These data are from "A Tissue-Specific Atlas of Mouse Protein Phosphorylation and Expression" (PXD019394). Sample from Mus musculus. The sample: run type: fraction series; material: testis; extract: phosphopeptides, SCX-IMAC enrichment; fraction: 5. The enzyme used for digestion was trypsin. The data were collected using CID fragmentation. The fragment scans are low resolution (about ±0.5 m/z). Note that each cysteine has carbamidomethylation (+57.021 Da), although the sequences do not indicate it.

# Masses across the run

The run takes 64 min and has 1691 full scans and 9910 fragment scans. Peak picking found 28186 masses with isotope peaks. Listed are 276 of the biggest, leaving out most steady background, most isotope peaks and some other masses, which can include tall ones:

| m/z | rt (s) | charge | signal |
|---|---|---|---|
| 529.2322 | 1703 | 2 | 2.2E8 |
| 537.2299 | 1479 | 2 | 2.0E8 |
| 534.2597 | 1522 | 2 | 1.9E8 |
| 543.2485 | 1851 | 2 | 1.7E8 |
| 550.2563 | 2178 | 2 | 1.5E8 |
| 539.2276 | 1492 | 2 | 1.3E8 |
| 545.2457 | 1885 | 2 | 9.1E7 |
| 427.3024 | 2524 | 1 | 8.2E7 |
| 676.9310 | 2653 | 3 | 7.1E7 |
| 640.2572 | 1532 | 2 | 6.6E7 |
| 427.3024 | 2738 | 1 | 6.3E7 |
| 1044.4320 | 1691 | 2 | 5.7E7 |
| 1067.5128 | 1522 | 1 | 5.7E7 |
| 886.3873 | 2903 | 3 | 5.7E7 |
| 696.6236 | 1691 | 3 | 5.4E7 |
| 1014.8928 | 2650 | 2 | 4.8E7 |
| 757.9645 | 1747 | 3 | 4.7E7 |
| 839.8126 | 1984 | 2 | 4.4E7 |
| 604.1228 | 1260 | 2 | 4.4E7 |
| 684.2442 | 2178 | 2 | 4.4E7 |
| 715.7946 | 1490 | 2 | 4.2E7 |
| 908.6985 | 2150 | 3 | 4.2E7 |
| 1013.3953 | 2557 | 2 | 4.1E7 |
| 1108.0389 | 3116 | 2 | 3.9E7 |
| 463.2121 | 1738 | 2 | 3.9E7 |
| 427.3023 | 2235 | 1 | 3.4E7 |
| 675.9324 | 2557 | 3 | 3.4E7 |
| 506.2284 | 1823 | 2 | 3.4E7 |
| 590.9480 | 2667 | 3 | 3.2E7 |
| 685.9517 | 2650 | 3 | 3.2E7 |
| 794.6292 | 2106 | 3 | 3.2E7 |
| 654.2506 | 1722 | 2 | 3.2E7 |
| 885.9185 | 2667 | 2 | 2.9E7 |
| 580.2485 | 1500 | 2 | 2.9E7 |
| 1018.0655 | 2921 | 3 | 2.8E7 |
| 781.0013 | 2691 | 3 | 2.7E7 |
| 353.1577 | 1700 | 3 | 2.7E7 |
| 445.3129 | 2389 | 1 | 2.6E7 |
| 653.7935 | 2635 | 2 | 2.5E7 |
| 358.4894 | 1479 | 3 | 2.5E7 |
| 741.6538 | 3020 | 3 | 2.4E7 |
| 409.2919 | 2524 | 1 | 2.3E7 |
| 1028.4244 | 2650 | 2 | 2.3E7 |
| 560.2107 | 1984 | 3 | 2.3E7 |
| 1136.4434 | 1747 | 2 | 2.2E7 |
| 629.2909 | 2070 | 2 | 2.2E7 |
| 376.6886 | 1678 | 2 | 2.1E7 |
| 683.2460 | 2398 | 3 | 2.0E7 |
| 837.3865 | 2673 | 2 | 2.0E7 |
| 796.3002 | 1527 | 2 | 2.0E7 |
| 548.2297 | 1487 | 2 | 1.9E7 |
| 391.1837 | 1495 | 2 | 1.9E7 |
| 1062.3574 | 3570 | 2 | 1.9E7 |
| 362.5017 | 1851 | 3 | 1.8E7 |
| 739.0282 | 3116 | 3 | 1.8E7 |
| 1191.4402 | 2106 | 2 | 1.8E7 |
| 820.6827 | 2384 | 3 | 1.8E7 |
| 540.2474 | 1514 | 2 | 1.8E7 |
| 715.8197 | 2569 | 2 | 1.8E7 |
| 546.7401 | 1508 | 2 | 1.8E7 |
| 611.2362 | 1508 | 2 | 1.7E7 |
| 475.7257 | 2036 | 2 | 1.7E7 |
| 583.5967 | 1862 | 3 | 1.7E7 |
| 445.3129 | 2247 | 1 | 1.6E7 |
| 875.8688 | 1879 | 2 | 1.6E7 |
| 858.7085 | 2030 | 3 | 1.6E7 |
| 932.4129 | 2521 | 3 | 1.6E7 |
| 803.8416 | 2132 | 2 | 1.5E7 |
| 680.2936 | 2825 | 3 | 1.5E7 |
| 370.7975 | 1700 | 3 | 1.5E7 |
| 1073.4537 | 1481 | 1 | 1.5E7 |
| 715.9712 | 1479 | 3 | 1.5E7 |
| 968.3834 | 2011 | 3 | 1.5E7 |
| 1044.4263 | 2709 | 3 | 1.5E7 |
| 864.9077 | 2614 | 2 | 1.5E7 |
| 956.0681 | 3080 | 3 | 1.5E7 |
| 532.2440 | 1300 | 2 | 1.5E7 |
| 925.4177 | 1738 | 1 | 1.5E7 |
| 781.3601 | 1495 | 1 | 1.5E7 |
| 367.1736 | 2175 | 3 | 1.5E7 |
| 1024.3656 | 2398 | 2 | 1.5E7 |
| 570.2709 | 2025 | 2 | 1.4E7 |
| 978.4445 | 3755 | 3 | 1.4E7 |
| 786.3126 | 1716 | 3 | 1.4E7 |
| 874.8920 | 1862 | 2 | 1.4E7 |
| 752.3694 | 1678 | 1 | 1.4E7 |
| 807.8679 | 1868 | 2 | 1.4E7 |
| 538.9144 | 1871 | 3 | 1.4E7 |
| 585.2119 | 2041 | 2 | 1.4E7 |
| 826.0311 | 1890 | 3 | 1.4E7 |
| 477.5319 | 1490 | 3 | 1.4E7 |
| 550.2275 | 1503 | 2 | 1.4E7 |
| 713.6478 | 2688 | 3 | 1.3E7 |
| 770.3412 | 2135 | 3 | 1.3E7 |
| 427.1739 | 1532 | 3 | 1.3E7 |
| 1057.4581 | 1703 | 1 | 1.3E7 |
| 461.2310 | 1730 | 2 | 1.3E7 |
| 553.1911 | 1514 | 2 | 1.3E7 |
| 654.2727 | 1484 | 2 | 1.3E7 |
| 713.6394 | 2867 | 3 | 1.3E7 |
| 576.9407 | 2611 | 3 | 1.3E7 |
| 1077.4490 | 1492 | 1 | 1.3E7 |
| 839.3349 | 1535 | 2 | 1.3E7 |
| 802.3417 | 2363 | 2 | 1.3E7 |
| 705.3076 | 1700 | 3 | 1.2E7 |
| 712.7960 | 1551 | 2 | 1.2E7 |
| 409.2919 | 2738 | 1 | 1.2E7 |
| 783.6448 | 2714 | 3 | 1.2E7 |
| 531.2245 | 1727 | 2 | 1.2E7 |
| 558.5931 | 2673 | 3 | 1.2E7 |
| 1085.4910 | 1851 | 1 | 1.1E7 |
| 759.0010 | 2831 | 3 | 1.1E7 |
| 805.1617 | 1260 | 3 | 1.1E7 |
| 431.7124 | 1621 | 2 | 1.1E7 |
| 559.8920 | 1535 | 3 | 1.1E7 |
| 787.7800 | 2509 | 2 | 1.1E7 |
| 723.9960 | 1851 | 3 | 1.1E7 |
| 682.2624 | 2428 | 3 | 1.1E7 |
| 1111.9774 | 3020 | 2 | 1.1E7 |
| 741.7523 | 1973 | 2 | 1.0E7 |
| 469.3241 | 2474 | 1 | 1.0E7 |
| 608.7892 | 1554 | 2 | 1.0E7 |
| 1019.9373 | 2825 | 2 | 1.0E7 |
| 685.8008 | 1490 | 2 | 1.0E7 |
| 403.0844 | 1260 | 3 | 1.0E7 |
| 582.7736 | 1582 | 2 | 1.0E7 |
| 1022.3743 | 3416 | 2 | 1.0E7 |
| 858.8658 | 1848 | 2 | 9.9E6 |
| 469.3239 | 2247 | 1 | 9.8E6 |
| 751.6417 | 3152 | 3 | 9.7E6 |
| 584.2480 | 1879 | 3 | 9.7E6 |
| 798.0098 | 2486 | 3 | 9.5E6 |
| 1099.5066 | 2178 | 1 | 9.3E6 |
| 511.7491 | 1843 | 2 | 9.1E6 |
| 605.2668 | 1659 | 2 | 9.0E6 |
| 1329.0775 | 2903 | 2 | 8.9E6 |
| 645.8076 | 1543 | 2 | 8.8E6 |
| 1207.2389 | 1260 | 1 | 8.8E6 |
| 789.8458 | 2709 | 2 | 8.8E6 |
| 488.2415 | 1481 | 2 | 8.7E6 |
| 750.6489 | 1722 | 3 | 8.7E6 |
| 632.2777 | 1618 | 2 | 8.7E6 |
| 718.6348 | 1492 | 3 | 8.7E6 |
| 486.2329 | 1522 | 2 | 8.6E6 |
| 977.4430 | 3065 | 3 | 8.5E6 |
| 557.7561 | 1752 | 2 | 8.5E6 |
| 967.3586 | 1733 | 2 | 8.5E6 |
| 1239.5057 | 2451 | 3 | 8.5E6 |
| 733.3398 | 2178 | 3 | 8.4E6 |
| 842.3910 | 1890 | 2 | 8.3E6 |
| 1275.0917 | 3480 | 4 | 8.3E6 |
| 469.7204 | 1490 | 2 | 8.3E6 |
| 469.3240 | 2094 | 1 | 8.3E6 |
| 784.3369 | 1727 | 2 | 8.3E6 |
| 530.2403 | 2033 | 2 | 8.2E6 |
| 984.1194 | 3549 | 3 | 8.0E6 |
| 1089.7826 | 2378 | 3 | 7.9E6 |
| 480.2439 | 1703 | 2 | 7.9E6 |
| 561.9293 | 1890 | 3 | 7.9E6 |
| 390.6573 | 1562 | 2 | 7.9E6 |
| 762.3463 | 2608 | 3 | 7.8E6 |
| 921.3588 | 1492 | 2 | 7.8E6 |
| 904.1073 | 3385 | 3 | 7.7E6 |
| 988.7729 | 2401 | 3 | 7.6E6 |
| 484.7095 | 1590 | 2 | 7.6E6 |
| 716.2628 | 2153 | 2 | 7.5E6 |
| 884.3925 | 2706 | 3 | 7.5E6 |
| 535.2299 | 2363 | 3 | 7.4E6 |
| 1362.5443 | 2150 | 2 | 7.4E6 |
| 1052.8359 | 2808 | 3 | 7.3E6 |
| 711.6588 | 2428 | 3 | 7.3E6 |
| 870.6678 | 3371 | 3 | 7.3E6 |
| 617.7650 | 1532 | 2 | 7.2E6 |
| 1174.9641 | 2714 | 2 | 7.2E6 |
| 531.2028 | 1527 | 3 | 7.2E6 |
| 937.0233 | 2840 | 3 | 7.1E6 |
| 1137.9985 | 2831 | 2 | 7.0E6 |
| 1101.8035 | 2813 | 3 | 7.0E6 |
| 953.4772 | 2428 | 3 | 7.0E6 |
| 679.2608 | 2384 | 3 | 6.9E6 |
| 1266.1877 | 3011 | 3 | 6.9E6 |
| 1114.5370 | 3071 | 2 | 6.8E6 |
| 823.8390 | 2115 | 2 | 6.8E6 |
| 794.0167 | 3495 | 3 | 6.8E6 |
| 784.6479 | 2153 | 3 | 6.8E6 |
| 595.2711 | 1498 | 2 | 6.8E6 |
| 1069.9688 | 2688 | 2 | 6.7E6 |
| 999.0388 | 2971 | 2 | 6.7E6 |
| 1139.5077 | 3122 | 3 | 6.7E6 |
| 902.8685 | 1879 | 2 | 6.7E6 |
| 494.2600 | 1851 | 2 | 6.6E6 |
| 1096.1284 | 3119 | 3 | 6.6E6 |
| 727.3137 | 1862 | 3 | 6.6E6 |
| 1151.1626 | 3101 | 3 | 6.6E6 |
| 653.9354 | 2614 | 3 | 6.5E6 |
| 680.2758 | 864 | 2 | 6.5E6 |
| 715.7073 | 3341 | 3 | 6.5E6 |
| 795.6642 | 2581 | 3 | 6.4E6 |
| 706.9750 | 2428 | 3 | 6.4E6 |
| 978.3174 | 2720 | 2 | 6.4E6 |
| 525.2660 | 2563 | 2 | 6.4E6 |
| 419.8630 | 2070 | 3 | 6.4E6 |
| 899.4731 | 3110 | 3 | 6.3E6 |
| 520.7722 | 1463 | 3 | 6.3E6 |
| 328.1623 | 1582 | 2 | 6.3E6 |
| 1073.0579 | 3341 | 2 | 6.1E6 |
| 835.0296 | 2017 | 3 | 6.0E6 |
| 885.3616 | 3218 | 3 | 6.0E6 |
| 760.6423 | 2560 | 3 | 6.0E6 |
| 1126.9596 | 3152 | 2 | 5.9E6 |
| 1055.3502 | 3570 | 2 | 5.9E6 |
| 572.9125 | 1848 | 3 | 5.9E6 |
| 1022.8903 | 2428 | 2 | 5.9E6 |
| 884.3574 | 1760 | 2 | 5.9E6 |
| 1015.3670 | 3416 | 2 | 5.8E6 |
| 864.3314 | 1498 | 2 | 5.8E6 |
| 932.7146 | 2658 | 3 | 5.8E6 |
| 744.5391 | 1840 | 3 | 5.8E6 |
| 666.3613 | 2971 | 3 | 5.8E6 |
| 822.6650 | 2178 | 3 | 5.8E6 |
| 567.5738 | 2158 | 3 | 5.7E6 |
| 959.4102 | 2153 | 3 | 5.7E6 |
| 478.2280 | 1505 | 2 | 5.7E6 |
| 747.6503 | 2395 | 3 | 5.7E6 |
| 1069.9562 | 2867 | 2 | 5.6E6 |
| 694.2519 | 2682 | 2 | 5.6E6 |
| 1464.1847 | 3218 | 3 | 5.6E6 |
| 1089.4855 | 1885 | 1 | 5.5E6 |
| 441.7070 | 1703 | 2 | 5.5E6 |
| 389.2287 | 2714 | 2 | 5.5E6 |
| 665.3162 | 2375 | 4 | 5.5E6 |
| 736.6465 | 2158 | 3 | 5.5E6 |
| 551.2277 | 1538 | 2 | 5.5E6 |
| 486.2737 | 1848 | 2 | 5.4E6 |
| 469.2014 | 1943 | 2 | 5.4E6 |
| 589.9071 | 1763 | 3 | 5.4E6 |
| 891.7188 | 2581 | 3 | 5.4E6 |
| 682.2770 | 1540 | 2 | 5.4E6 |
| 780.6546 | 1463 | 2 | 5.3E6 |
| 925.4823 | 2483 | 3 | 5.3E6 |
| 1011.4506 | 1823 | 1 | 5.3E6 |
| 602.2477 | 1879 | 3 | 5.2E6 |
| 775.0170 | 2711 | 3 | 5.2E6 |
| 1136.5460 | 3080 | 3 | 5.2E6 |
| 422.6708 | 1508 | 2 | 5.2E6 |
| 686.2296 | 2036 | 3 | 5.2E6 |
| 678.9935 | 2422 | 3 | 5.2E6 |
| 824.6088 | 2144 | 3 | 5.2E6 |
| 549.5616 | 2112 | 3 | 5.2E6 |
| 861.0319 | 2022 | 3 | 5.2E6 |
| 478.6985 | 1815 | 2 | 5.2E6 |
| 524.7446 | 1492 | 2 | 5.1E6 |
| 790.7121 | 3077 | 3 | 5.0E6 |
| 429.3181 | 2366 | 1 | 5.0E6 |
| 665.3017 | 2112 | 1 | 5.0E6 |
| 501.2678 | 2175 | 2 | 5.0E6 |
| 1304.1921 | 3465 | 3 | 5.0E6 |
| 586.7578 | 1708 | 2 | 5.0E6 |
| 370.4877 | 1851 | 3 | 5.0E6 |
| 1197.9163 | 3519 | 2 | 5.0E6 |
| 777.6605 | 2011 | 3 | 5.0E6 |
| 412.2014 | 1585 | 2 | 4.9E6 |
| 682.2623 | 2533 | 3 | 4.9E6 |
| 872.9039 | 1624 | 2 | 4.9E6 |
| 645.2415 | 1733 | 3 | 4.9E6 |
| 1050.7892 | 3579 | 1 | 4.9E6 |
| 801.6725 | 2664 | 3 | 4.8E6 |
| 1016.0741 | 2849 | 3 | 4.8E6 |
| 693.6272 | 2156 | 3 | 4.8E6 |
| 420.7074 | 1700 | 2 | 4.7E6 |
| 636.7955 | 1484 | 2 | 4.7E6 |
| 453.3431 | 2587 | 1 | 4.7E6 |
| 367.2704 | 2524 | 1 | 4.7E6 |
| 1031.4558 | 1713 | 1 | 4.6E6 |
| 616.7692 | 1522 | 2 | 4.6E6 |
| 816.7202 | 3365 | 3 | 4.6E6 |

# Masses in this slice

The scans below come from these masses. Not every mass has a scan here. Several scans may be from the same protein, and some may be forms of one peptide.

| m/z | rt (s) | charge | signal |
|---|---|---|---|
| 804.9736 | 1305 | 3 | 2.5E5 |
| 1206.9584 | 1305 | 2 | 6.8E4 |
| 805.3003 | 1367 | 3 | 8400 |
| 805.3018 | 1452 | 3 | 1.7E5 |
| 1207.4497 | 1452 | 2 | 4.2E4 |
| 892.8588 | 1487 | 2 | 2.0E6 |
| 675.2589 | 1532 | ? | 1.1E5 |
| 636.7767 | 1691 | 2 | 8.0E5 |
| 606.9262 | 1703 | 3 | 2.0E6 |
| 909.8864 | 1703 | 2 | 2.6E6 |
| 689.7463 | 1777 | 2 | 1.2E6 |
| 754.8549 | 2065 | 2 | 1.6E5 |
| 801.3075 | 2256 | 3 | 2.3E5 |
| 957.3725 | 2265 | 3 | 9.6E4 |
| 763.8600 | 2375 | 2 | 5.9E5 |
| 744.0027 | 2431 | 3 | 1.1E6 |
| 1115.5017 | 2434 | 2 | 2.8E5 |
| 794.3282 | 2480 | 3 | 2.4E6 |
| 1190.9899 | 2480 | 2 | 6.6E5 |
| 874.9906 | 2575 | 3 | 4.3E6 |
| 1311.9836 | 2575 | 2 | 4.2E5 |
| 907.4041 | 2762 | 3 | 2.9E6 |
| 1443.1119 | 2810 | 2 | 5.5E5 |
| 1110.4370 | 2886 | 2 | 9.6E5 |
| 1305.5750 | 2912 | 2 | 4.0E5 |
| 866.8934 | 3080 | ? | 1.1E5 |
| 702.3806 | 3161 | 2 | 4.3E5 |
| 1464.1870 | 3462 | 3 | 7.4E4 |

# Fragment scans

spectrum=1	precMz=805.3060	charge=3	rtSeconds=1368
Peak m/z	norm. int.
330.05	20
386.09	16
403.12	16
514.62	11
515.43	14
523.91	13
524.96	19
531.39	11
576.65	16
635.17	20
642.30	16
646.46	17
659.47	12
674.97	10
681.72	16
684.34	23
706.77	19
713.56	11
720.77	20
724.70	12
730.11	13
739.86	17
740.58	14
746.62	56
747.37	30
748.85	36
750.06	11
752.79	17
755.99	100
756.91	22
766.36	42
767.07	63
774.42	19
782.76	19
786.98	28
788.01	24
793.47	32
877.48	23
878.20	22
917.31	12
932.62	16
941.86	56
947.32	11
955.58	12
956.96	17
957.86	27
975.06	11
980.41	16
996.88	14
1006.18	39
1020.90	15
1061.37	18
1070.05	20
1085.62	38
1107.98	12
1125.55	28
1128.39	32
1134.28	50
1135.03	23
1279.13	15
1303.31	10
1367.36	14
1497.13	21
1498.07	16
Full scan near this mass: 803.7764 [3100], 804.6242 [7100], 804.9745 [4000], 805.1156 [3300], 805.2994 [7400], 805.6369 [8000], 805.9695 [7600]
Peaks accounted for:
- b16++, 941.86
- b19++, 1134.28
- b17++, 1006.18
- b13++, 748.85
- b12++, 684.34
- b15++, 878.20
- b18++, 1070.05
- b12-H3PO4++, 635.17
- b17-H3PO4++, 956.96
- b13-H2O++, 739.86
- y3, 403.12
- y5-NH3, 642.30
- b18-H3PO4++, 1020.90
- b17-H2O++, 996.88
- b12, 1367.36
- y8++, 523.91
- y7, 917.31
- y5, 659.47
- y16++, 947.32
- y4, 531.39
First choice: S[+79.9663]AS[+79.9663]NGSKTDTEEEEEQQQQK picked at isotope +1, unlikely; or SAS[+79.9663]NGS[+79.9663]KTDTEEEEEQQQQK picked at isotope +1, unlikely; or SAS[+79.9663]NGSKTDT[+79.9663]EEEEEQQQQK picked at isotope +1, unlikely; or S[+79.9663]ASNGS[+79.9663]KTDTEEEEEQQQQK picked at isotope +1, unlikely
The peaks do not settle the modification site.

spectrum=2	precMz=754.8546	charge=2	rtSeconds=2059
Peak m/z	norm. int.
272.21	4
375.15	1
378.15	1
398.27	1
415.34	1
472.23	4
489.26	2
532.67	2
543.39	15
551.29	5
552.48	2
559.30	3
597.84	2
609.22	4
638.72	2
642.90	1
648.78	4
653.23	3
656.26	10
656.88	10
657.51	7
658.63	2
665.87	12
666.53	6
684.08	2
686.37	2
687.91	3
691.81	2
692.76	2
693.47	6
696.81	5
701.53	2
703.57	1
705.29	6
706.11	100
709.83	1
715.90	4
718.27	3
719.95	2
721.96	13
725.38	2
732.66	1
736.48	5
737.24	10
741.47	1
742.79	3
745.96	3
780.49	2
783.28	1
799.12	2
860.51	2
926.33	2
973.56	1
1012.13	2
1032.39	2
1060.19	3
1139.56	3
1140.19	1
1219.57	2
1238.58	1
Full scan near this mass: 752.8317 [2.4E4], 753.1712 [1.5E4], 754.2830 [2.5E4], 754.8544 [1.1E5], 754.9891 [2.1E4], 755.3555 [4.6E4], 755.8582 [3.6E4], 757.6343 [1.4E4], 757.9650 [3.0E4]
Peaks accounted for:
- p-H3PO4++, 706.11
- y6, 693.47
- b5-H3PO4, 551.29
- y2, 272.21
- b6-H3PO4, 718.27
- p-H2O++, 745.96
- b10-H3PO4, 1139.56
- y7, 860.51
- b5-H3PO4 iso1, 552.48
First choice: [-17.0265]-QRTS[+79.9663]LS[+79.9663]PVPKPR, possible; or [-17.0265]-QRT[+79.9663]SLS[+79.9663]PVPKPR, possible
The peaks do not settle the modification site.

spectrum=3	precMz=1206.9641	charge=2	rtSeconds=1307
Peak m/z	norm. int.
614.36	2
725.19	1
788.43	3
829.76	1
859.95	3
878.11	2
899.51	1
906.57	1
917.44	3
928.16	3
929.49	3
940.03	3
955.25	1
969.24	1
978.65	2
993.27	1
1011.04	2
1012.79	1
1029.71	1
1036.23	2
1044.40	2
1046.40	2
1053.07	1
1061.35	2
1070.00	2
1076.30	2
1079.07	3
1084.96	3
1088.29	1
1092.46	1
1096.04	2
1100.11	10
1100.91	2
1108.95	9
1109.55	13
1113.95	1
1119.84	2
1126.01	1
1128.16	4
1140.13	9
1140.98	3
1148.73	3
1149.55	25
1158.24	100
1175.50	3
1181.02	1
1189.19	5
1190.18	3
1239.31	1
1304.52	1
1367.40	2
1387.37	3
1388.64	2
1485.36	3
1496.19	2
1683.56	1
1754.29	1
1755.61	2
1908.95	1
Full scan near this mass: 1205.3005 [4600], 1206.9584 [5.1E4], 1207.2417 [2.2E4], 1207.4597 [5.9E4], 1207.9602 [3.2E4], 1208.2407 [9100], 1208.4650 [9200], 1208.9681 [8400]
Peaks accounted for:
- p-H3PO4++, 1158.24
- b10, 1109.55
- b11-H3PO4, 1140.13
- y18++, 1128.16
- y7, 917.44
- b9, 928.16
- y6, 788.43
- y9, 1175.50
- b11-H3PO4 iso1, 1140.98
- y18-H3PO4++, 1079.07
- b12, 1367.40
- y8, 1046.40
- y13-H3PO4, 1683.56
First choice: SASNGSKT[+79.9663]DT[+79.9663]EEEEEQQQQK, possible; or SAS[+79.9663]NGSKTDT[+79.9663]EEEEEQQQQK, unlikely; or SASNGS[+79.9663]KTDT[+79.9663]EEEEEQQQQK, unlikely; or S[+79.9663]ASNGSKTDT[+79.9663]EEEEEQQQQK, unlikely
The peaks do not settle the modification site.

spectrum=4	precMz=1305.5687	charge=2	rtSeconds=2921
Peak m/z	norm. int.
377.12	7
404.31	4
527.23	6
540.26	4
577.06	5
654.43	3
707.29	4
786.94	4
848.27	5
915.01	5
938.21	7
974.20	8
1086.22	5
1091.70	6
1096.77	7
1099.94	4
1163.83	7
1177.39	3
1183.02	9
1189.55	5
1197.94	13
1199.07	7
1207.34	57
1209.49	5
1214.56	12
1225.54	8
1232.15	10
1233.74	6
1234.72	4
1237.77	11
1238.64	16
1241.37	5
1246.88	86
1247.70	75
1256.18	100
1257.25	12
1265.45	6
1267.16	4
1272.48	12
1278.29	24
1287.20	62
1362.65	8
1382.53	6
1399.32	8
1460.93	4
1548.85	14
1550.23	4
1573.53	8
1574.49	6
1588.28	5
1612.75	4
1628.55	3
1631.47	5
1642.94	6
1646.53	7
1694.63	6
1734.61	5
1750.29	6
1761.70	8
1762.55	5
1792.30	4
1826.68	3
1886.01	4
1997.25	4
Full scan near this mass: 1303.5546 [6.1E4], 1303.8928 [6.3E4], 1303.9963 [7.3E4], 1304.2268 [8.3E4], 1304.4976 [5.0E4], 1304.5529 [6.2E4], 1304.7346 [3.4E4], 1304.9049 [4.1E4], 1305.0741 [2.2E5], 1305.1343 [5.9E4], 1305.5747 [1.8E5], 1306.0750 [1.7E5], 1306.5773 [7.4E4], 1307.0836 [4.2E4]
Peaks accounted for:
- p-H3PO4++, 1256.18
- b24++, 1232.15
- b24-H3PO4++, 1183.02
- b17, 1761.70
- y15, 1573.53
- y13, 1362.65
- b10-H3PO4, 938.21
- y3, 377.12
- y16-H3PO4, 1642.94
- y15 iso1, 1574.49
- b5, 527.23
- y8, 848.27
- b16-NH3, 1631.47
- b17 iso1, 1762.55
- b7-H2O, 707.29
First choice: S[+79.9663]SKGSPTGSS[+79.9663]PNNASELSLASLTEK picked at isotope +1, unlikely; or SSKGS[+79.9663]PTGSS[+79.9663]PNNASELSLASLTEK picked at isotope +1, unlikely; or SS[+79.9663]KGSPTGSS[+79.9663]PNNASELSLASLTEK picked at isotope +1, unlikely; or S[+79.9663]SKGS[+79.9663]PTGSSPNNASELSLASLTEK picked at isotope +1, unlikely
The peaks do not settle the modification site.

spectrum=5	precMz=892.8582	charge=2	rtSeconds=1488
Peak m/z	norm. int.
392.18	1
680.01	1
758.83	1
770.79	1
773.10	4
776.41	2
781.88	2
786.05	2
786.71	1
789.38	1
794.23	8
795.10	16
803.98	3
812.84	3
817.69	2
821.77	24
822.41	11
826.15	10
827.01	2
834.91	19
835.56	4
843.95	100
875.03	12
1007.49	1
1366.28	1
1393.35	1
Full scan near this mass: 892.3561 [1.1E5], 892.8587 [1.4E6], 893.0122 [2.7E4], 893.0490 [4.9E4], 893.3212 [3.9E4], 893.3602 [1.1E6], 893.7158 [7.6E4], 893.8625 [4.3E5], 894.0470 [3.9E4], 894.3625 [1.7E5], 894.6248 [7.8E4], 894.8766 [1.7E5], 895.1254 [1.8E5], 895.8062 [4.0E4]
Peaks accounted for:
- p-H3PO4++, 843.95
- b7, 875.03
- y4, 392.18
First choice: TS[+79.9663]RDAS[+79.9663]PSSSSAVASSK, possible; or T[+79.9663]SRDAS[+79.9663]PSSSSAVASSK, unlikely
The peaks do not settle the modification site.

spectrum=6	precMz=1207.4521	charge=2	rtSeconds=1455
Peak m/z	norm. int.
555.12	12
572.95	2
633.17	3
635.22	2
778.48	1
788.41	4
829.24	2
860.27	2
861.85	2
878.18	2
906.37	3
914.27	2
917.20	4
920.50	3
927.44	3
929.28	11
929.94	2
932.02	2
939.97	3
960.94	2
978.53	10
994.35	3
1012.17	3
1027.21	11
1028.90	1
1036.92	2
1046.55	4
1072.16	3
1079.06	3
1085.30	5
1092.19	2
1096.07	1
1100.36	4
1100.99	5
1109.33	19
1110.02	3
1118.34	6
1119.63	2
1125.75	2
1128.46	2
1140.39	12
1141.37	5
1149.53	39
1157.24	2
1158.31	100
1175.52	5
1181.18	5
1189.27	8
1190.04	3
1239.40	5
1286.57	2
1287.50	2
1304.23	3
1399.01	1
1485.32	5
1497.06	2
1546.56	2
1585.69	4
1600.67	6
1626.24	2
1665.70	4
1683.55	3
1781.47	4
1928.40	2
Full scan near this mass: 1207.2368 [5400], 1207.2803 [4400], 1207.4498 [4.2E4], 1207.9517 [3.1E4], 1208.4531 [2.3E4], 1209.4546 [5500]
Peaks accounted for:
- p-H3PO4++, 1158.31
- y16++, 1027.21
- b9, 929.28
- y16-H3PO4++, 978.53
- y12, 1600.67
- y9, 1175.52
- b11, 1239.40
- y13, 1781.47
- y8, 1046.55
- y6, 788.41
- y13-H3PO4, 1683.55
- b10-H3PO4, 1012.17
- y14-H3PO4++, 906.37
- b7, 633.17
- y18++, 1128.46
- y10-H2O, 1286.57
First choice: SASN[+0.9840]GSKT[+79.9663]DT[+79.9663]EEEEEQQQQK, probable

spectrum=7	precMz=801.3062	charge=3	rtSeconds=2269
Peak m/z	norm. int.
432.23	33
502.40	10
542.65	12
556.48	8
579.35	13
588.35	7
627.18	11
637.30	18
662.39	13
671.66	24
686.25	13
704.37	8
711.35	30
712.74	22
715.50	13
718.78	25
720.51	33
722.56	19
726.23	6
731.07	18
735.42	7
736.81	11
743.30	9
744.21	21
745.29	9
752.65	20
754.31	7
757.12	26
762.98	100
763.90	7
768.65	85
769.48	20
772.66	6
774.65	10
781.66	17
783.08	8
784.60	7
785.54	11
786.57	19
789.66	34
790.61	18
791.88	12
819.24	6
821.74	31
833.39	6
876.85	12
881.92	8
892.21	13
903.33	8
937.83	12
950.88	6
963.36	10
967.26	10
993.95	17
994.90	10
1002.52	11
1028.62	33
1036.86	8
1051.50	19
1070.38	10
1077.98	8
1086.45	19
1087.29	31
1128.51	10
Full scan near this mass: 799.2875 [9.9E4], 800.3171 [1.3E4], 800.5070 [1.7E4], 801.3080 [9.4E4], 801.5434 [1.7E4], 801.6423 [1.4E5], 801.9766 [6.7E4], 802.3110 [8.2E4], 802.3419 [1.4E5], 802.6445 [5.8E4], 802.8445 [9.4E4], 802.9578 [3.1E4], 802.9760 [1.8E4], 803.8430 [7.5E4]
Peaks accounted for:
- p-H3PO4+++, 768.65
- y11++, 720.51
- y3, 432.23
- y13++, 821.74
- b7-NH3, 744.21
- y18++ or y8-H2O, 1086.45
- y16++, 993.95
- y4, 579.35
- y7++, 502.40
- b9, 963.36
- b7-NH3 iso1, 745.29
- b7-H2O, 743.30
- b16-H2O++, 903.33
- y13-H3PO4++, 772.66
First choice: TEANSEEAMS[+79.9663]PATS[+79.9663]EKFPCR, likely; or TEANSEEAMS[+79.9663]PAT[+79.9663]SEKFPCR, unlikely
The peaks do not settle the modification site.

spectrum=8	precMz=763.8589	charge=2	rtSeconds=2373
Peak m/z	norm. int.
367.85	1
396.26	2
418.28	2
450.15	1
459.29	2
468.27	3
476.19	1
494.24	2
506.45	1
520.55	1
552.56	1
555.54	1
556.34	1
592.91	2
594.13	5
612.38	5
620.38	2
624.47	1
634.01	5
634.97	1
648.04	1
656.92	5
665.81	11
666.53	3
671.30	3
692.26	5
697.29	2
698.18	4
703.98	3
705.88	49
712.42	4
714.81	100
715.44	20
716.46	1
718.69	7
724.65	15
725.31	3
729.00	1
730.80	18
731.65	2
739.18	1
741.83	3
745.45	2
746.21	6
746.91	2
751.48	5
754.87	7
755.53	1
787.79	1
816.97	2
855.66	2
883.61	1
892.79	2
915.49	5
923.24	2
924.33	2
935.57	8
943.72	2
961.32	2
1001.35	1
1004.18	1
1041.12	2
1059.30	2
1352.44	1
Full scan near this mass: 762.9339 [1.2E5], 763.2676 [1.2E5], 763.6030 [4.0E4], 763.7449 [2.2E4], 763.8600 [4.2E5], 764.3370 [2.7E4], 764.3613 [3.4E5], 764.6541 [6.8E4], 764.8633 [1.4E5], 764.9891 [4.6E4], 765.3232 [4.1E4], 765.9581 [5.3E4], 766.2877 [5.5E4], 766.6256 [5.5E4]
Peaks accounted for:
- p-H3PO4++, 714.81
- y9, 935.57
- p-H2O++, 754.87
- b7, 915.49
- y6, 612.38
- y7, 725.31
- y4, 468.27
- b5-H2O, 671.30
- b9, 1059.30
- b4-H3PO4, 494.24
First choice: RS[+79.9663]TS[+79.9663]PIIGSPPVR, possible; or RST[+79.9663]S[+79.9663]PIIGSPPVR, unlikely; or RS[+79.9663]T[+79.9663]SPIIGSPPVR, unlikely
The peaks do not settle the modification site.

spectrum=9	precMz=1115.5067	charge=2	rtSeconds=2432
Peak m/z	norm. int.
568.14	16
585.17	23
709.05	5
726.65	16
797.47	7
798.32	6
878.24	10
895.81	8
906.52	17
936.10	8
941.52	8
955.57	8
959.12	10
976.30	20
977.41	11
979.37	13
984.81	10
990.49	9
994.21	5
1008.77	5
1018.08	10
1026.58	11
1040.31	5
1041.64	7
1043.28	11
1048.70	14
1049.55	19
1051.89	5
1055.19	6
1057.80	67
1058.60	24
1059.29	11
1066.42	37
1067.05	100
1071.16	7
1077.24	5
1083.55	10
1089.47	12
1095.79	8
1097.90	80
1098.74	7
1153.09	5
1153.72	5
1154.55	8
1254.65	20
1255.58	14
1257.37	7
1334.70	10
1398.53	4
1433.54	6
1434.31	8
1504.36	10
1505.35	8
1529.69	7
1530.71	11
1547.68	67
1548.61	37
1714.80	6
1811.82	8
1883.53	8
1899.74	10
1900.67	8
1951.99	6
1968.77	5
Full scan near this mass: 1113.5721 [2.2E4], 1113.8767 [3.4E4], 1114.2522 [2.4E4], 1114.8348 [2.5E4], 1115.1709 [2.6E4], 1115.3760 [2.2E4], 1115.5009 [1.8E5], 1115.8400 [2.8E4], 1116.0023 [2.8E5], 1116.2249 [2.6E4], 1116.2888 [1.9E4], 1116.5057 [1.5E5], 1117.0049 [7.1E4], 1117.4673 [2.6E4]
Peaks accounted for:
- y16, 1547.68
- p-H3PO4++, 1066.42
- y16 iso1, 1548.61
- b5-H3PO4, 585.17
- y13, 1254.65
- b8, 976.30
- y20-H2O++ or a9, 1049.55
- y18++, 906.52
- y13 iso1, 1255.58
- b9-H3PO4, 979.37
- y16-NH3, 1530.71
- b8 iso1, 977.41
- b9-H2O, 1059.29
- b8-H3PO4, 878.24
- b14, 1504.36
- b18, 1899.74
- b8-NH3, 959.12
- y18, 1811.82
- b18 iso1, 1900.67
- b14 iso1, 1505.35
- y10, 955.57
- y16-H2O, 1529.69
- y8, 797.47
- b11-H2O, 1257.37
- y17, 1714.80
- b13, 1433.54
- b9, 1077.24
- y12, 1153.72
- b19-H2O, 1968.77
First choice: NHS[+79.9663]PS[+79.9663]PPVTPTSAAPNLASPK, confident

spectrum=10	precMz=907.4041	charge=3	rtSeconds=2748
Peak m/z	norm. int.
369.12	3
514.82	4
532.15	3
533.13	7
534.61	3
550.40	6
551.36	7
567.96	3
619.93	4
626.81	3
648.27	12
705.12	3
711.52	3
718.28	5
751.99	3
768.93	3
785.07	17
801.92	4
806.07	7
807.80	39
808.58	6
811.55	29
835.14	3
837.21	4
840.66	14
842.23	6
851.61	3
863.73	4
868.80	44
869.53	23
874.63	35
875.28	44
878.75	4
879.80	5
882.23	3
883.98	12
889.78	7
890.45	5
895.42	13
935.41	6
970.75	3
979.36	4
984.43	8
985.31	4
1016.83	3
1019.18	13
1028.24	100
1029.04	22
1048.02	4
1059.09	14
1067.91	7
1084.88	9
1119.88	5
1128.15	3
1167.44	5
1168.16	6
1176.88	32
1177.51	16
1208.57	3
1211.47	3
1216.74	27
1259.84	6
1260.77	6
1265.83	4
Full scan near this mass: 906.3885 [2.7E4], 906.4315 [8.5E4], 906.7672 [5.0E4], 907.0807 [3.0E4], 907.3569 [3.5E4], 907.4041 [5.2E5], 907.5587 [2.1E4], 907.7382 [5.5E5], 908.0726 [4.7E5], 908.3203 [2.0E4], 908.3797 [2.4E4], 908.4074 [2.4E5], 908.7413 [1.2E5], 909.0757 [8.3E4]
Peaks accounted for:
- y24-H3PO4+++, 807.80
- p-H3PO4+++, 874.63
- y23+++, 811.55
- y23++, 1216.74
- y25+++, 869.53
- y15++, 785.07
- y20-H2O++, 1059.09
- y24+++, 840.66
- y20-H3PO4++, 1019.18
- y19++, 984.43
- y8-NH3, 890.45
- b4-NH3, 369.12
- y14++, 711.52
- y13-H3PO4++, 626.81
First choice: NSSPSIS[+79.9663]PNTSFASDGSPS[+79.9663]PLGGIKR, unlikely; or NSSPSIS[+79.9663]PNTSFASDGS[+79.9663]PSPLGGIKR, unlikely; or NSS[+79.9663]PSISPNTSFASDGSPS[+79.9663]PLGGIKR, unlikely; or NSSPSIS[+79.9663]PNTSFAS[+79.9663]DGSPSPLGGIKR, unlikely
The peaks do not settle the modification site.

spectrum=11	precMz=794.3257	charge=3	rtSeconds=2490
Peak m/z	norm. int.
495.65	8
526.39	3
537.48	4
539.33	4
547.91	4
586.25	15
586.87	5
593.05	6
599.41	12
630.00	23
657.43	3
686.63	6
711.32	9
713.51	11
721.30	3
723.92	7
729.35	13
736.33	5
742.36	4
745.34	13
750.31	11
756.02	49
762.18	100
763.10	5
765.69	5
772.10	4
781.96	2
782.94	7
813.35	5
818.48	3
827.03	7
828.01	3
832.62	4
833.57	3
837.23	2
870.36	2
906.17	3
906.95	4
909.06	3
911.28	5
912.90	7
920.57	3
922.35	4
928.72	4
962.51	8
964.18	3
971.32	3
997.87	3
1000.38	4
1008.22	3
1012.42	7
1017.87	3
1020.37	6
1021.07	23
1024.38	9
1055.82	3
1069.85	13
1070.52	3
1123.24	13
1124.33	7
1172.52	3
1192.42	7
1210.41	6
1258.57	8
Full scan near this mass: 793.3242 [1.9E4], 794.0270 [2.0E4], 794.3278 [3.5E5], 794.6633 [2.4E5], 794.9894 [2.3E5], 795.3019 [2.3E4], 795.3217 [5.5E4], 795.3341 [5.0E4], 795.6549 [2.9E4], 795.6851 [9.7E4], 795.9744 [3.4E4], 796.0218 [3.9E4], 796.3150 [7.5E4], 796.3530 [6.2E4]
Peaks accounted for:
- y11++, 630.00
- y10++, 586.25
- y19++, 1069.85
- y14-H3PO4++, 745.34
- b10, 1123.24
- b9, 1024.38
- y6, 711.32
- y11, 1258.57
- b10 iso1, 1124.33
- b11, 1210.41
- b16-H3PO4++, 870.36
First choice: RSS[+79.9663]PDDGNDVSPYSLS[+79.9663]PVSNK, likely; or RS[+79.9663]SPDDGNDVSPYSLS[+79.9663]PVSNK, unlikely
The peaks do not settle the modification site.

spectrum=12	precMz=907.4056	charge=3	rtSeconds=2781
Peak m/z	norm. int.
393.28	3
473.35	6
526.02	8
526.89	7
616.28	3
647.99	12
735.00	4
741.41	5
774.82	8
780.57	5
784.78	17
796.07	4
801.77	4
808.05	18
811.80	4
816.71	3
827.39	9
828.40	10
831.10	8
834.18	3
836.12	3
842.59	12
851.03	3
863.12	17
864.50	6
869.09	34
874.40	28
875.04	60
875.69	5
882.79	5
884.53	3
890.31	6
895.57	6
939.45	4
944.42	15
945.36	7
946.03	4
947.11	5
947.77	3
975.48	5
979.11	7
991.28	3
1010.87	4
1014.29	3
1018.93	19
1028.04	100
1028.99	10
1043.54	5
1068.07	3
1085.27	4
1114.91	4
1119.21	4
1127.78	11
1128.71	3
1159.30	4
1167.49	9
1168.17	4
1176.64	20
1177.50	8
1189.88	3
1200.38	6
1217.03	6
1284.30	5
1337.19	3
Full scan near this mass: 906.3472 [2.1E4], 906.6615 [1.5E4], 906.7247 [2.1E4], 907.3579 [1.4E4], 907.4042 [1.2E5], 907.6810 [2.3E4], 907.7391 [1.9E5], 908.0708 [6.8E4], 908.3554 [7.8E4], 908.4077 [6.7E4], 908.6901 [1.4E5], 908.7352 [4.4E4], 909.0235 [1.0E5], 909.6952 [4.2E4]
Peaks accounted for:
- y20++, 1028.04
- p-H3PO4+++, 875.04
- y23++, 1176.64
- y20-H2O++, 1018.93
- y24-H3PO4+++, 808.05
- y15++ or y23+++, 784.78
- y23-H3PO4++ or y22++, 1127.78
- y16++, 828.40
- y23-H2O++, 1167.49
- y8, 827.39
- y11-H3PO4++, 526.02
- y20-H3PO4++, 979.11
- y4, 473.35
First choice: NSS[+79.9663]PSISPNTSFASDGS[+79.9663]PSPLGGIKR, unlikely; or NSSPSIS[+79.9663]PNTSFASDGS[+79.9663]PSPLGGIKR, unlikely; or NSS[+79.9663]PSISPNTSFASDGSPS[+79.9663]PLGGIKR, unlikely; or NS[+79.9663]SPSISPNTSFASDGS[+79.9663]PSPLGGIKR, unlikely
The peaks do not settle the modification site.

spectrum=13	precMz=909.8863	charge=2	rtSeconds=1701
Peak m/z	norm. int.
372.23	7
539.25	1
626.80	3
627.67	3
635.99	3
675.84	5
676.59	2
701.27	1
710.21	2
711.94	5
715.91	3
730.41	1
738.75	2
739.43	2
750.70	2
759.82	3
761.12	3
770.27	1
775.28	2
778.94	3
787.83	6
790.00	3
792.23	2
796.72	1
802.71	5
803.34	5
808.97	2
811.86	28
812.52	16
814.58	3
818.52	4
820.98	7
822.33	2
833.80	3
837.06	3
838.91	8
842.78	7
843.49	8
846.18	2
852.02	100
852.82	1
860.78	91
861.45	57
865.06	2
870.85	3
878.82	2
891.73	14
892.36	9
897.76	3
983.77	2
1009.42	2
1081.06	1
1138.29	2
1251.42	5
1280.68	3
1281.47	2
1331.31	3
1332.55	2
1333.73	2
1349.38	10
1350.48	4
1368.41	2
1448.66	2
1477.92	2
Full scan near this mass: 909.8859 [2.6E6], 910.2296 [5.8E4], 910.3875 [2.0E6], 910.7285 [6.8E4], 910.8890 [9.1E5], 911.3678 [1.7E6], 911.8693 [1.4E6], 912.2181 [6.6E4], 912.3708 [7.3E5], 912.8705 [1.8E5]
Peaks accounted for:
- p-H3PO4++, 860.78
- b13-H3PO4, 1349.38
- y4, 372.23
- b16-H3PO4++, 787.83
- y13-H3PO4++, 626.80
- b12, 1280.68
- y8-H2O, 792.23
- b9, 1009.42
First choice: LSTS[+79.9663]PATRDEAAS[+79.9663]PGAK, probable; or LS[+79.9663]TSPATRDEAAS[+79.9663]PGAK, unlikely
The peaks do not settle the modification site.

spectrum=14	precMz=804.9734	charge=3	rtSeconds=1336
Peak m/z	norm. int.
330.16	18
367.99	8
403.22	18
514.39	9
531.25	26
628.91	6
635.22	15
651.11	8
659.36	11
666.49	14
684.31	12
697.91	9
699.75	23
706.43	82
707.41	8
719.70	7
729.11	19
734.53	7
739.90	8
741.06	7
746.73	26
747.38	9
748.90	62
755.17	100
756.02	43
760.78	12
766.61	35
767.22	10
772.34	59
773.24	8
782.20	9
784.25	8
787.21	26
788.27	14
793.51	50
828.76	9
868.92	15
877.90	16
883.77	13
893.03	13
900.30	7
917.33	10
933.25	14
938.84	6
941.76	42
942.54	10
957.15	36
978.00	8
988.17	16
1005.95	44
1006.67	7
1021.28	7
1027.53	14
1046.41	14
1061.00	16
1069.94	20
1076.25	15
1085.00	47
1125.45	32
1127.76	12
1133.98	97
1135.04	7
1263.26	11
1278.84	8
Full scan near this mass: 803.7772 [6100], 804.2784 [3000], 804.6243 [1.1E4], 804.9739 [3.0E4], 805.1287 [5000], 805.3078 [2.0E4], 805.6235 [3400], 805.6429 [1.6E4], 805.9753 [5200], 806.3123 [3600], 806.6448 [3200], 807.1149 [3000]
Peaks accounted for:
- b19++, 1133.98
- b13++, 748.90
- p-H3PO4+++, 772.34
- b17++, 1005.95
- b16++, 941.76
- b17-H3PO4++, 957.15
- y4, 531.25
- b13-H3PO4++, 699.75
- b18++, 1069.94
- y5++, 330.16
- y3, 403.22
- b18-H2O++, 1061.00
- b15++, 877.90
- b15-H2O++, 868.92
- b12-H3PO4++, 635.22
- y15+++, 666.49
- y16++, 1027.53
- y8, 1046.41
- b16-H3PO4++, 893.03
- y18++, 1127.76
- b12++ or a7, 684.31
- y5, 659.36
- y7, 917.33
- b15-H3PO4++, 828.76
- b13-H2O++, 739.90
- y18-H3PO4+++, 719.70
- y11-H2O++, 734.53
- b18-H3PO4++, 1021.28
First choice: SASNGS[+79.9663]KTDT[+79.9663]EEEEEQQQQK, unlikely; or SAS[+79.9663]NGS[+79.9663]KTDTEEEEEQQQQK, unlikely; or SASNGS[+79.9663]KT[+79.9663]DTEEEEEQQQQK, unlikely; or S[+79.9663]ASNGS[+79.9663]KTDTEEEEEQQQQK, unlikely
The peaks do not settle the modification site.

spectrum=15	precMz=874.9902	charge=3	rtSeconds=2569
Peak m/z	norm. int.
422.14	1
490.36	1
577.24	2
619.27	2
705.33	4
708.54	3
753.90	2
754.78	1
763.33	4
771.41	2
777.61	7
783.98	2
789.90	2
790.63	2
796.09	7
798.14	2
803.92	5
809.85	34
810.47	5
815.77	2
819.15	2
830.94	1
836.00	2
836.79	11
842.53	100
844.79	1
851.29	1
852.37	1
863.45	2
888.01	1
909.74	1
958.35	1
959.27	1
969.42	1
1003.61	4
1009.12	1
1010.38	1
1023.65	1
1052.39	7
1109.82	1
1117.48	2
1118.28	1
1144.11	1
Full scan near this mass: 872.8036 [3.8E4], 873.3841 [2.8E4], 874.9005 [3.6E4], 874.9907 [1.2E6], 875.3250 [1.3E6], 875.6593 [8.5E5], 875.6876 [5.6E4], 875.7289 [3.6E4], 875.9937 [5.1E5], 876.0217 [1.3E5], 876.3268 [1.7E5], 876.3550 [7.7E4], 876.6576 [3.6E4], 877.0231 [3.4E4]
Peaks accounted for:
- p-H3PO4+++, 842.53
- b16++, 836.79
- y19++, 1052.39
- y19-H3PO4++, 1003.61
- b15++, 753.90
First choice: AS[+79.9663]PALGS[+79.9663]GHHDGSGDS[+79.9663]LEMSSLDR, possible; or AS[+79.9663]PALGSGHHDGS[+79.9663]GDS[+79.9663]LEMSSLDR, unlikely; or AS[+79.9663]PALGS[+79.9663]GHHDGS[+79.9663]GDSLEMSSLDR, unlikely
The peaks do not settle the modification site.

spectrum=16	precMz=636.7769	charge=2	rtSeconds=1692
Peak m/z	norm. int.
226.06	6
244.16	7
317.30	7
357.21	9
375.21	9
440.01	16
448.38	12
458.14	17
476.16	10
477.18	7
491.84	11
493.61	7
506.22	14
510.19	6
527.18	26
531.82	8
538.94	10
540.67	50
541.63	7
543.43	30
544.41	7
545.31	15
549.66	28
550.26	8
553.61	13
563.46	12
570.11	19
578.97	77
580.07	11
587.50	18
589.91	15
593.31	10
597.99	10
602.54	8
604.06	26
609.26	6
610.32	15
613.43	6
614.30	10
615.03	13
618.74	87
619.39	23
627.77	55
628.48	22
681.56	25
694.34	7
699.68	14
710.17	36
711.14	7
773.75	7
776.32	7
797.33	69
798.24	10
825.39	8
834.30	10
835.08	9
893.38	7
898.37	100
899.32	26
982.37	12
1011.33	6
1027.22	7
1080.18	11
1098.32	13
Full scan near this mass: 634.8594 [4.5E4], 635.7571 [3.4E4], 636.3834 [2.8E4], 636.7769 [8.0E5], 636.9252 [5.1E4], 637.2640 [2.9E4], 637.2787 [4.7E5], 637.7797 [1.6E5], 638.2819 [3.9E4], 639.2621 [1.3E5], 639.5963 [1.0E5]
Peaks accounted for:
- y8, 898.37
- y7, 797.33
- p-H2O++, 627.77
- y6, 710.17
- y5, 543.43
- y8 iso1, 899.32
- b5-H2O, 458.14
- b6-H2O, 545.31
- y9++, 506.22
- b11 or y10, 1098.32
- b6, 563.46
- a5, 448.38
- b5, 476.16
- y7 iso1, 798.24
- y11++, 593.31
- b4, 375.21
- b4-H2O, 357.21
- b10, 1027.22
- y3, 317.30
- b3-H2O, 244.16
- y6 iso1, 711.14
- y9, 1011.33
First choice: SSSLTSS[+79.9663]PEAAR, confident

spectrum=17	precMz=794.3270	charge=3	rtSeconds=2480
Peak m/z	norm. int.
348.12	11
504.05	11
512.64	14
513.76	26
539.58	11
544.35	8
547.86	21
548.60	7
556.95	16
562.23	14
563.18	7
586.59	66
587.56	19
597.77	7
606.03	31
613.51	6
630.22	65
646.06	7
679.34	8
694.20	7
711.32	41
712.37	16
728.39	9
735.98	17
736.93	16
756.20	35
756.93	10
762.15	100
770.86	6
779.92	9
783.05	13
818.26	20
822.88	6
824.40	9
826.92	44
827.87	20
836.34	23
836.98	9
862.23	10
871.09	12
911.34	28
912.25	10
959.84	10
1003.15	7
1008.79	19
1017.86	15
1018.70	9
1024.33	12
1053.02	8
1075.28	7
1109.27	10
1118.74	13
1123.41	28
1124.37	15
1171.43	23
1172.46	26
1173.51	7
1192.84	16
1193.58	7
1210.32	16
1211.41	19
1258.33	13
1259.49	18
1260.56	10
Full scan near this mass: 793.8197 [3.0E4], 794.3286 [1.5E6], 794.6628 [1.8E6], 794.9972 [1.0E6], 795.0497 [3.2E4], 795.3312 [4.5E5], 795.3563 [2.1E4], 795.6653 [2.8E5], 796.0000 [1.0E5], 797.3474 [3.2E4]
Peaks accounted for:
- p-H3PO4+++, 762.15
- y10++, 586.59
- y11++ or y12-H3PO4++, 630.22
- b15-H2O++, 826.92
- y6, 711.32
- b11++ or b5-NH3, 606.03
- y8, 911.34
- b10, 1123.41
- y10, 1171.43
- b13++, 735.98
- b11-H3PO4++, 556.95
- y6 iso1, 712.37
- b11, 1210.32
- b18++, 1017.86
- b10 iso1, 1124.37
- b9++, 512.64
- b10++, 562.23
- b9, 1024.33
- y3, 348.12
- y8 iso1, 912.25
- y7, 824.40
- y12++, 679.34
- y5, 544.35
- y6-NH3, 694.20
First choice: RSS[+79.9663]PDDGNDVSPYSLS[+79.9663]PVSNK, likely; or RS[+79.9663]SPDDGNDVSPYSLS[+79.9663]PVSNK, unlikely
The peaks do not settle the modification site.

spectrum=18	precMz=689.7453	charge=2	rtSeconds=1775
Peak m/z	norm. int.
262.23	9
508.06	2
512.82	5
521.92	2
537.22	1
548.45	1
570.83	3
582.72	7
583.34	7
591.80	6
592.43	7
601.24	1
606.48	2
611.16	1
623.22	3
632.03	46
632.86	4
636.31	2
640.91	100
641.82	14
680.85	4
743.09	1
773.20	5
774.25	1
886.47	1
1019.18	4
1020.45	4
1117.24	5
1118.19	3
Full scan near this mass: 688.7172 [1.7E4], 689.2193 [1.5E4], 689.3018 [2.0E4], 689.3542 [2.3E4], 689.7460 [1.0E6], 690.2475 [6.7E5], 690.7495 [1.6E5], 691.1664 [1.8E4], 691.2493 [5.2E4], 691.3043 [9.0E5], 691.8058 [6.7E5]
Peaks accounted for:
- p-H3PO4++, 640.91
- y2, 262.23
- y6, 773.20
- b9, 1117.24
- p-H2O++, 680.85
- b9-H3PO4, 1019.18
- y9++, 570.83
- b9 iso1, 1118.19
- y9-H3PO4++, 521.92
- b5-H3PO4, 508.06
- y4, 537.22
- y6 iso1, 774.25
First choice: S[+79.9663]AS[+79.9663]SLHVCDSR, possible; or S[+79.9663]ASS[+79.9663]LHVCDSR, possible
The peaks do not settle the modification site.

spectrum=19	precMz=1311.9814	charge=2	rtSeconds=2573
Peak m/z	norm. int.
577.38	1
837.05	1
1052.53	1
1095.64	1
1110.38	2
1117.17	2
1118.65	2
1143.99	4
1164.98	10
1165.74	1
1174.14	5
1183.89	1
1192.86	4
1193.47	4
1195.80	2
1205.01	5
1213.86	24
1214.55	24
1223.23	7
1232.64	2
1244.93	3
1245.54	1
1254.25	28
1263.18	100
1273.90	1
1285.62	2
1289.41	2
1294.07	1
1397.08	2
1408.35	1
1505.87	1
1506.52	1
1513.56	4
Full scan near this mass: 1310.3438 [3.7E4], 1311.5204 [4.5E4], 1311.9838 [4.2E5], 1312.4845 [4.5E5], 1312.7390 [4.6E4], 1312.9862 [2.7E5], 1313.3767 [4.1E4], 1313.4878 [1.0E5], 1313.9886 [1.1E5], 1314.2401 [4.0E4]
Peaks accounted for:
- p-H3PO4++, 1263.18
- y10-H2O, 1214.55
- y22++, 1192.86
- y13, 1513.56
- y22-H3PO4++, 1143.99
- b11, 1110.38
- y11, 1289.41
- b15-H3PO4, 1408.35
First choice: AS[+79.9663]PALGSGHHDGS[+79.9663]GDS[+79.9663]LEMSSLDR, possible; or AS[+79.9663]PALGSGHHDGS[+79.9663]GDSLEMS[+79.9663]SLDR, unlikely; or AS[+79.9663]PALGSGHHDGS[+79.9663]GDSLEMSS[+79.9663]LDR, unlikely
The peaks do not settle the modification site.

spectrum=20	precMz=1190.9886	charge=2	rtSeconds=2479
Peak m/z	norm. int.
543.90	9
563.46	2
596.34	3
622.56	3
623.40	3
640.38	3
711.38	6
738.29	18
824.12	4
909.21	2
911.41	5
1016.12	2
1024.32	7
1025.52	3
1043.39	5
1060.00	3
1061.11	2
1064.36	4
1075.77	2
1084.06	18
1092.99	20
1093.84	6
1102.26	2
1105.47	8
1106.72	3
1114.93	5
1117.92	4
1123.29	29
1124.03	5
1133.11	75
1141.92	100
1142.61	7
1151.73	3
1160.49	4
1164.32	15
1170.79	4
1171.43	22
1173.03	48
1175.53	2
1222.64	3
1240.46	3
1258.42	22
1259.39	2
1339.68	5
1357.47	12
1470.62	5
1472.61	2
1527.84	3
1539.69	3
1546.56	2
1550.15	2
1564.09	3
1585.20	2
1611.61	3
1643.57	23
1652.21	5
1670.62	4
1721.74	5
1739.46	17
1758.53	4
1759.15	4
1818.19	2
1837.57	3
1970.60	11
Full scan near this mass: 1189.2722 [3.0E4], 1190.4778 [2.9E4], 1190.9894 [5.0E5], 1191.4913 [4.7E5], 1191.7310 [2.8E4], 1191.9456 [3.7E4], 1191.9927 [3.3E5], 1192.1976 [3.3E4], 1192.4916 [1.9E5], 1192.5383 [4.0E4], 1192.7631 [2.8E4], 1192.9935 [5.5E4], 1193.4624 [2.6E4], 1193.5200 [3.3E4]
Peaks accounted for:
- p-H3PO4++, 1141.92
- b10, 1123.29
- y15, 1643.57
- y11, 1258.42
- y10, 1171.43
- b6, 738.29
- b16-H3PO4, 1739.46
- y12, 1357.47
- y18, 1970.60
- y5, 543.90
- b10-H2O, 1105.47
- b9, 1024.32
- y6, 711.38
- y8, 911.41
- b13, 1470.62
- y16, 1758.53
- y7, 824.12
- b15, 1670.62
- y11-H3PO4, 1160.49
- b16, 1837.57
- b6-H3PO4, 640.38
- y11-H2O, 1240.46
- b8, 909.21
- y13, 1472.61
First choice: RSS[+79.9663]PDDGNDVSPYSLS[+79.9663]PVSNK, likely; or RS[+79.9663]SPDDGNDVSPYSLS[+79.9663]PVSNK, unlikely
The peaks do not settle the modification site.

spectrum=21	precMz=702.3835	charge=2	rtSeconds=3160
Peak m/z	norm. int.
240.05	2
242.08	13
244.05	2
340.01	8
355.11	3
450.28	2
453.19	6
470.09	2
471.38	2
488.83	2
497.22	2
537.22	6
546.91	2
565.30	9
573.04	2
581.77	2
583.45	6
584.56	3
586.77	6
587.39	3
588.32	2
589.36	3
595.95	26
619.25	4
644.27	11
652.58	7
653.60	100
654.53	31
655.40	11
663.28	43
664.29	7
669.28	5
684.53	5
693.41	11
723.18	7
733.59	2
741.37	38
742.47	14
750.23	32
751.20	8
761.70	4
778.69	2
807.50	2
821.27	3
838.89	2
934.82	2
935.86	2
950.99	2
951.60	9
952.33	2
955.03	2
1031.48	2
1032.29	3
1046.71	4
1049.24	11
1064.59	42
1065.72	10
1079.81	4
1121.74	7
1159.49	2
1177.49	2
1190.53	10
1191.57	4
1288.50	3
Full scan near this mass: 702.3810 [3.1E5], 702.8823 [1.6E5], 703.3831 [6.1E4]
Peaks accounted for:
- p-H3PO4++, 653.60
- y6, 663.28
- b10, 1064.59
- b7, 741.37
- y7, 750.23
- b12-H3PO4++, 595.95
- b7 iso1, 742.47
- y3-H3PO4, 242.08
- y10, 1049.24
- p-H2O++, 693.41
- b12-H3PO4, 1190.53
- b10 iso1, 1065.72
- y6-H3PO4 or b5-H2O, 565.30
- b9, 951.60
- y7 iso1, 751.20
- y3, 340.01
- y6 iso1, 664.29
- b11, 1121.74
- b5, 583.45
- b10-H2O, 1046.71
- b12-H3PO4 iso1, 1191.57
- b12, 1288.50
- y11++, 589.36
- y11-H2O, 1159.49
- b4, 470.09
- y10-H2O, 1031.48
First choice: IIKDLASPLLGS[+79.9663]P, confident

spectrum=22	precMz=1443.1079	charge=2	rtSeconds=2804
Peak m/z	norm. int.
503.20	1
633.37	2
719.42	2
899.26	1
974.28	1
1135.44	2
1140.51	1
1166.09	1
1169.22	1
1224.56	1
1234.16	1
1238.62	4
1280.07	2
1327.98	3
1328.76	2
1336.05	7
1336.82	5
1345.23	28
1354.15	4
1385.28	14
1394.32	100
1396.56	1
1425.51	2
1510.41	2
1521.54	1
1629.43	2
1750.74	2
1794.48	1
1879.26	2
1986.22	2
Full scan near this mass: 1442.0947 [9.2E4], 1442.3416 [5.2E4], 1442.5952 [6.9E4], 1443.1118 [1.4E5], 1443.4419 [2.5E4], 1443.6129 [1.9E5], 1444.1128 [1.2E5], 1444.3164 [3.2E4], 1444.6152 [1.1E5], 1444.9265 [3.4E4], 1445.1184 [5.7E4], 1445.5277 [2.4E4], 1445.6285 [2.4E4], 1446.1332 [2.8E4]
Peaks accounted for:
- p-H3PO4++, 1394.32
- b11, 1238.62
- y23-H2O++, 1327.98
- y10, 1135.44
- b15, 1750.74
- y4, 503.20
- b11-H3PO4, 1140.51
First choice: VLQKPSVFGS[+79.9663]DS[+79.9663]DDDETSVSESLQR, possible; or VLQKPS[+79.9663]VFGSDS[+79.9663]DDDETSVSESLQR, unlikely
The peaks do not settle the modification site.

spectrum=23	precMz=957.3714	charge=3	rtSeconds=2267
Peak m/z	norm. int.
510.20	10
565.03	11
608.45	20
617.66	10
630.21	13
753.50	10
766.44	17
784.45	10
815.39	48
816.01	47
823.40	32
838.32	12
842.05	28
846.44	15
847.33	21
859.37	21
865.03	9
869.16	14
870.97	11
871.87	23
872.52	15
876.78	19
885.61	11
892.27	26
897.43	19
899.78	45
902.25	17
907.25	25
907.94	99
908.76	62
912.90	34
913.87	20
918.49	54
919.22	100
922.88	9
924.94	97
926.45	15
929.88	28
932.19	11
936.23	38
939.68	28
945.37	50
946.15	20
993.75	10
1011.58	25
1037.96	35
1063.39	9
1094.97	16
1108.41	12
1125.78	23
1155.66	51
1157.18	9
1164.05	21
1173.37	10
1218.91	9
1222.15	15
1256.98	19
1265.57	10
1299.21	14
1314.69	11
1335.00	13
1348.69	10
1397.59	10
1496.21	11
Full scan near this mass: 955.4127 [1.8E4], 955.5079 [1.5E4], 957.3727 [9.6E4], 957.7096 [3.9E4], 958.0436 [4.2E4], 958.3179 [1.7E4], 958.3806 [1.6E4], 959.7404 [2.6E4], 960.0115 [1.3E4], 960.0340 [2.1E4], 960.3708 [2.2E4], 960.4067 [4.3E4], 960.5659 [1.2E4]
Peaks accounted for:
- p-H3PO4+++, 924.94
- y14++, 815.39
- y16++, 929.88
- y15++ or b17++, 871.87
- y10++, 608.45
- y23+++, 876.78
- y19++, 1094.97
- y21++, 1222.15
- y23++, 1314.69
- b25++, 1348.69
- y23-H3PO4++, 1265.57
First choice: NGAGQS[+79.9663]SDSEDLPAMDSSSNCT[+79.9663]PVKR, unlikely; or NGAGQSS[+79.9663]DSEDLPAMDSSSNCT[+79.9663]PVKR, unlikely; or NGAGQS[+79.9663]SDSEDLPAMDS[+79.9663]SSNCTPVKR, unlikely; or NGAGQS[+79.9663]SDSEDLPAMDSS[+79.9663]SNCTPVKR, unlikely
The peaks do not settle the modification site.

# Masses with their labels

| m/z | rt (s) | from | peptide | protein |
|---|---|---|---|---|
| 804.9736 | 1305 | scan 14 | SASNGS[+79.9663]KTDT[+79.9663]EEEEEQQQQK (only a guess) | Tcf20, if the peptide is right |
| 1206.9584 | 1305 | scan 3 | SASNGSKT[+79.9663]DT[+79.9663]EEEEEQQQQK (site uncertain) | Tcf20 |
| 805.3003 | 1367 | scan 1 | S[+79.9663]AS[+79.9663]NGSKTDTEEEEEQQQQK picked at isotope +1 (only a guess) | Tcf20, if the peptide is right |
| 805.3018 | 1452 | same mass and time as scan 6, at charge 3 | SASN[+0.9840]GSKT[+79.9663]DT[+79.9663]EEEEEQQQQK | Tcf20 |
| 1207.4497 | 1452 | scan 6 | SASN[+0.9840]GSKT[+79.9663]DT[+79.9663]EEEEEQQQQK | Tcf20 |
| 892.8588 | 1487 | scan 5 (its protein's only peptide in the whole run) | TS[+79.9663]RDAS[+79.9663]PSSSSAVASSK (uncertain) | Pphln1, if the peptide is right (rests on one peptide) |
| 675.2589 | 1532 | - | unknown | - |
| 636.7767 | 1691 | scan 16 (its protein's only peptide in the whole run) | SSSLTSS[+79.9663]PEAAR | Pacrgl (rests on one peptide) |
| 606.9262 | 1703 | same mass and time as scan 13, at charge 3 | LSTS[+79.9663]PATRDEAAS[+79.9663]PGAK (site uncertain) | Tcf20 |
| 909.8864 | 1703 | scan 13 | LSTS[+79.9663]PATRDEAAS[+79.9663]PGAK (site uncertain) | Tcf20 |
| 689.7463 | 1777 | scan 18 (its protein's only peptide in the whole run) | S[+79.9663]AS[+79.9663]SLHVCDSR (site uncertain) | Srsf11 (rests on one peptide) |
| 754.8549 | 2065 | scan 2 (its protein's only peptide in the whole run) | [-17.0265]-QRTS[+79.9663]LS[+79.9663]PVPKPR (site uncertain) | Grip1 (rests on one peptide) |
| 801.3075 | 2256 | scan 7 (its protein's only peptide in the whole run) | TEANSEEAMS[+79.9663]PATS[+79.9663]EKFPCR (site uncertain) | Cep97 (rests on one peptide) |
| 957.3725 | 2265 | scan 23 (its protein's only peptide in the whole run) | NGAGQS[+79.9663]SDSEDLPAMDSSSNCT[+79.9663]PVKR (only a guess) | Arid4a, if the peptide is right (rests on one peptide) |
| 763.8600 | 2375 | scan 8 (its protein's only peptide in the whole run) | RS[+79.9663]TS[+79.9663]PIIGSPPVR (site uncertain) | Patl1 (rests on one peptide) |
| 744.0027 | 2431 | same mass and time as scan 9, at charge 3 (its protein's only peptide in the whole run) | NHS[+79.9663]PS[+79.9663]PPVTPTSAAPNLASPK | Nhsl1 (rests on one peptide) |
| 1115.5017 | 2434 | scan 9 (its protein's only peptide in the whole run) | NHS[+79.9663]PS[+79.9663]PPVTPTSAAPNLASPK | Nhsl1 (rests on one peptide) |
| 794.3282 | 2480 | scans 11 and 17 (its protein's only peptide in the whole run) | RSS[+79.9663]PDDGNDVSPYSLS[+79.9663]PVSNK (site uncertain) | Fzr1 (rests on one peptide) |
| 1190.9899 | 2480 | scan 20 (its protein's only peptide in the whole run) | RSS[+79.9663]PDDGNDVSPYSLS[+79.9663]PVSNK (site uncertain) | Fzr1 (rests on one peptide) |
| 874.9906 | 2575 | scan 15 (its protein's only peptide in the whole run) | AS[+79.9663]PALGS[+79.9663]GHHDGSGDS[+79.9663]LEMSSLDR (site uncertain) | Tomm70 (rests on one peptide) |
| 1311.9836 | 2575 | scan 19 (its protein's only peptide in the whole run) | AS[+79.9663]PALGSGHHDGS[+79.9663]GDS[+79.9663]LEMSSLDR (only a guess) | Tomm70, if the peptide is right (rests on one peptide) |
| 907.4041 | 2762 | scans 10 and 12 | NSSPSIS[+79.9663]PNTSFASDGSPS[+79.9663]PLGGIKR (only a guess) | Xrn2, if the peptide is right |
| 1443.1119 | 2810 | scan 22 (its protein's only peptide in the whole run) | VLQKPSVFGS[+79.9663]DS[+79.9663]DDDETSVSESLQR (uncertain) | Nsrp1, if the peptide is right (rests on one peptide) |
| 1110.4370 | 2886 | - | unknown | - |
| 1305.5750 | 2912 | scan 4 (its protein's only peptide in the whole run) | S[+79.9663]SKGSPTGSS[+79.9663]PNNASELSLASLTEK picked at isotope +1 (only a guess) | Specc1, if the peptide is right (rests on one peptide) |
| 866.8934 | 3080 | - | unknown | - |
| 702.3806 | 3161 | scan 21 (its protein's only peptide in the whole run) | IIKDLASPLLGS[+79.9663]P | Ccnb2 (rests on one peptide) |
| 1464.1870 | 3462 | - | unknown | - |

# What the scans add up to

- Scans 3, 6 and 13: 2 peptides of Transcription factor 20 (Tcf20, Q9EPQ8). These scans cover residues 600-616 and 1783-1802 of its 1987 residues. Scans 1 and 14 may belong here too.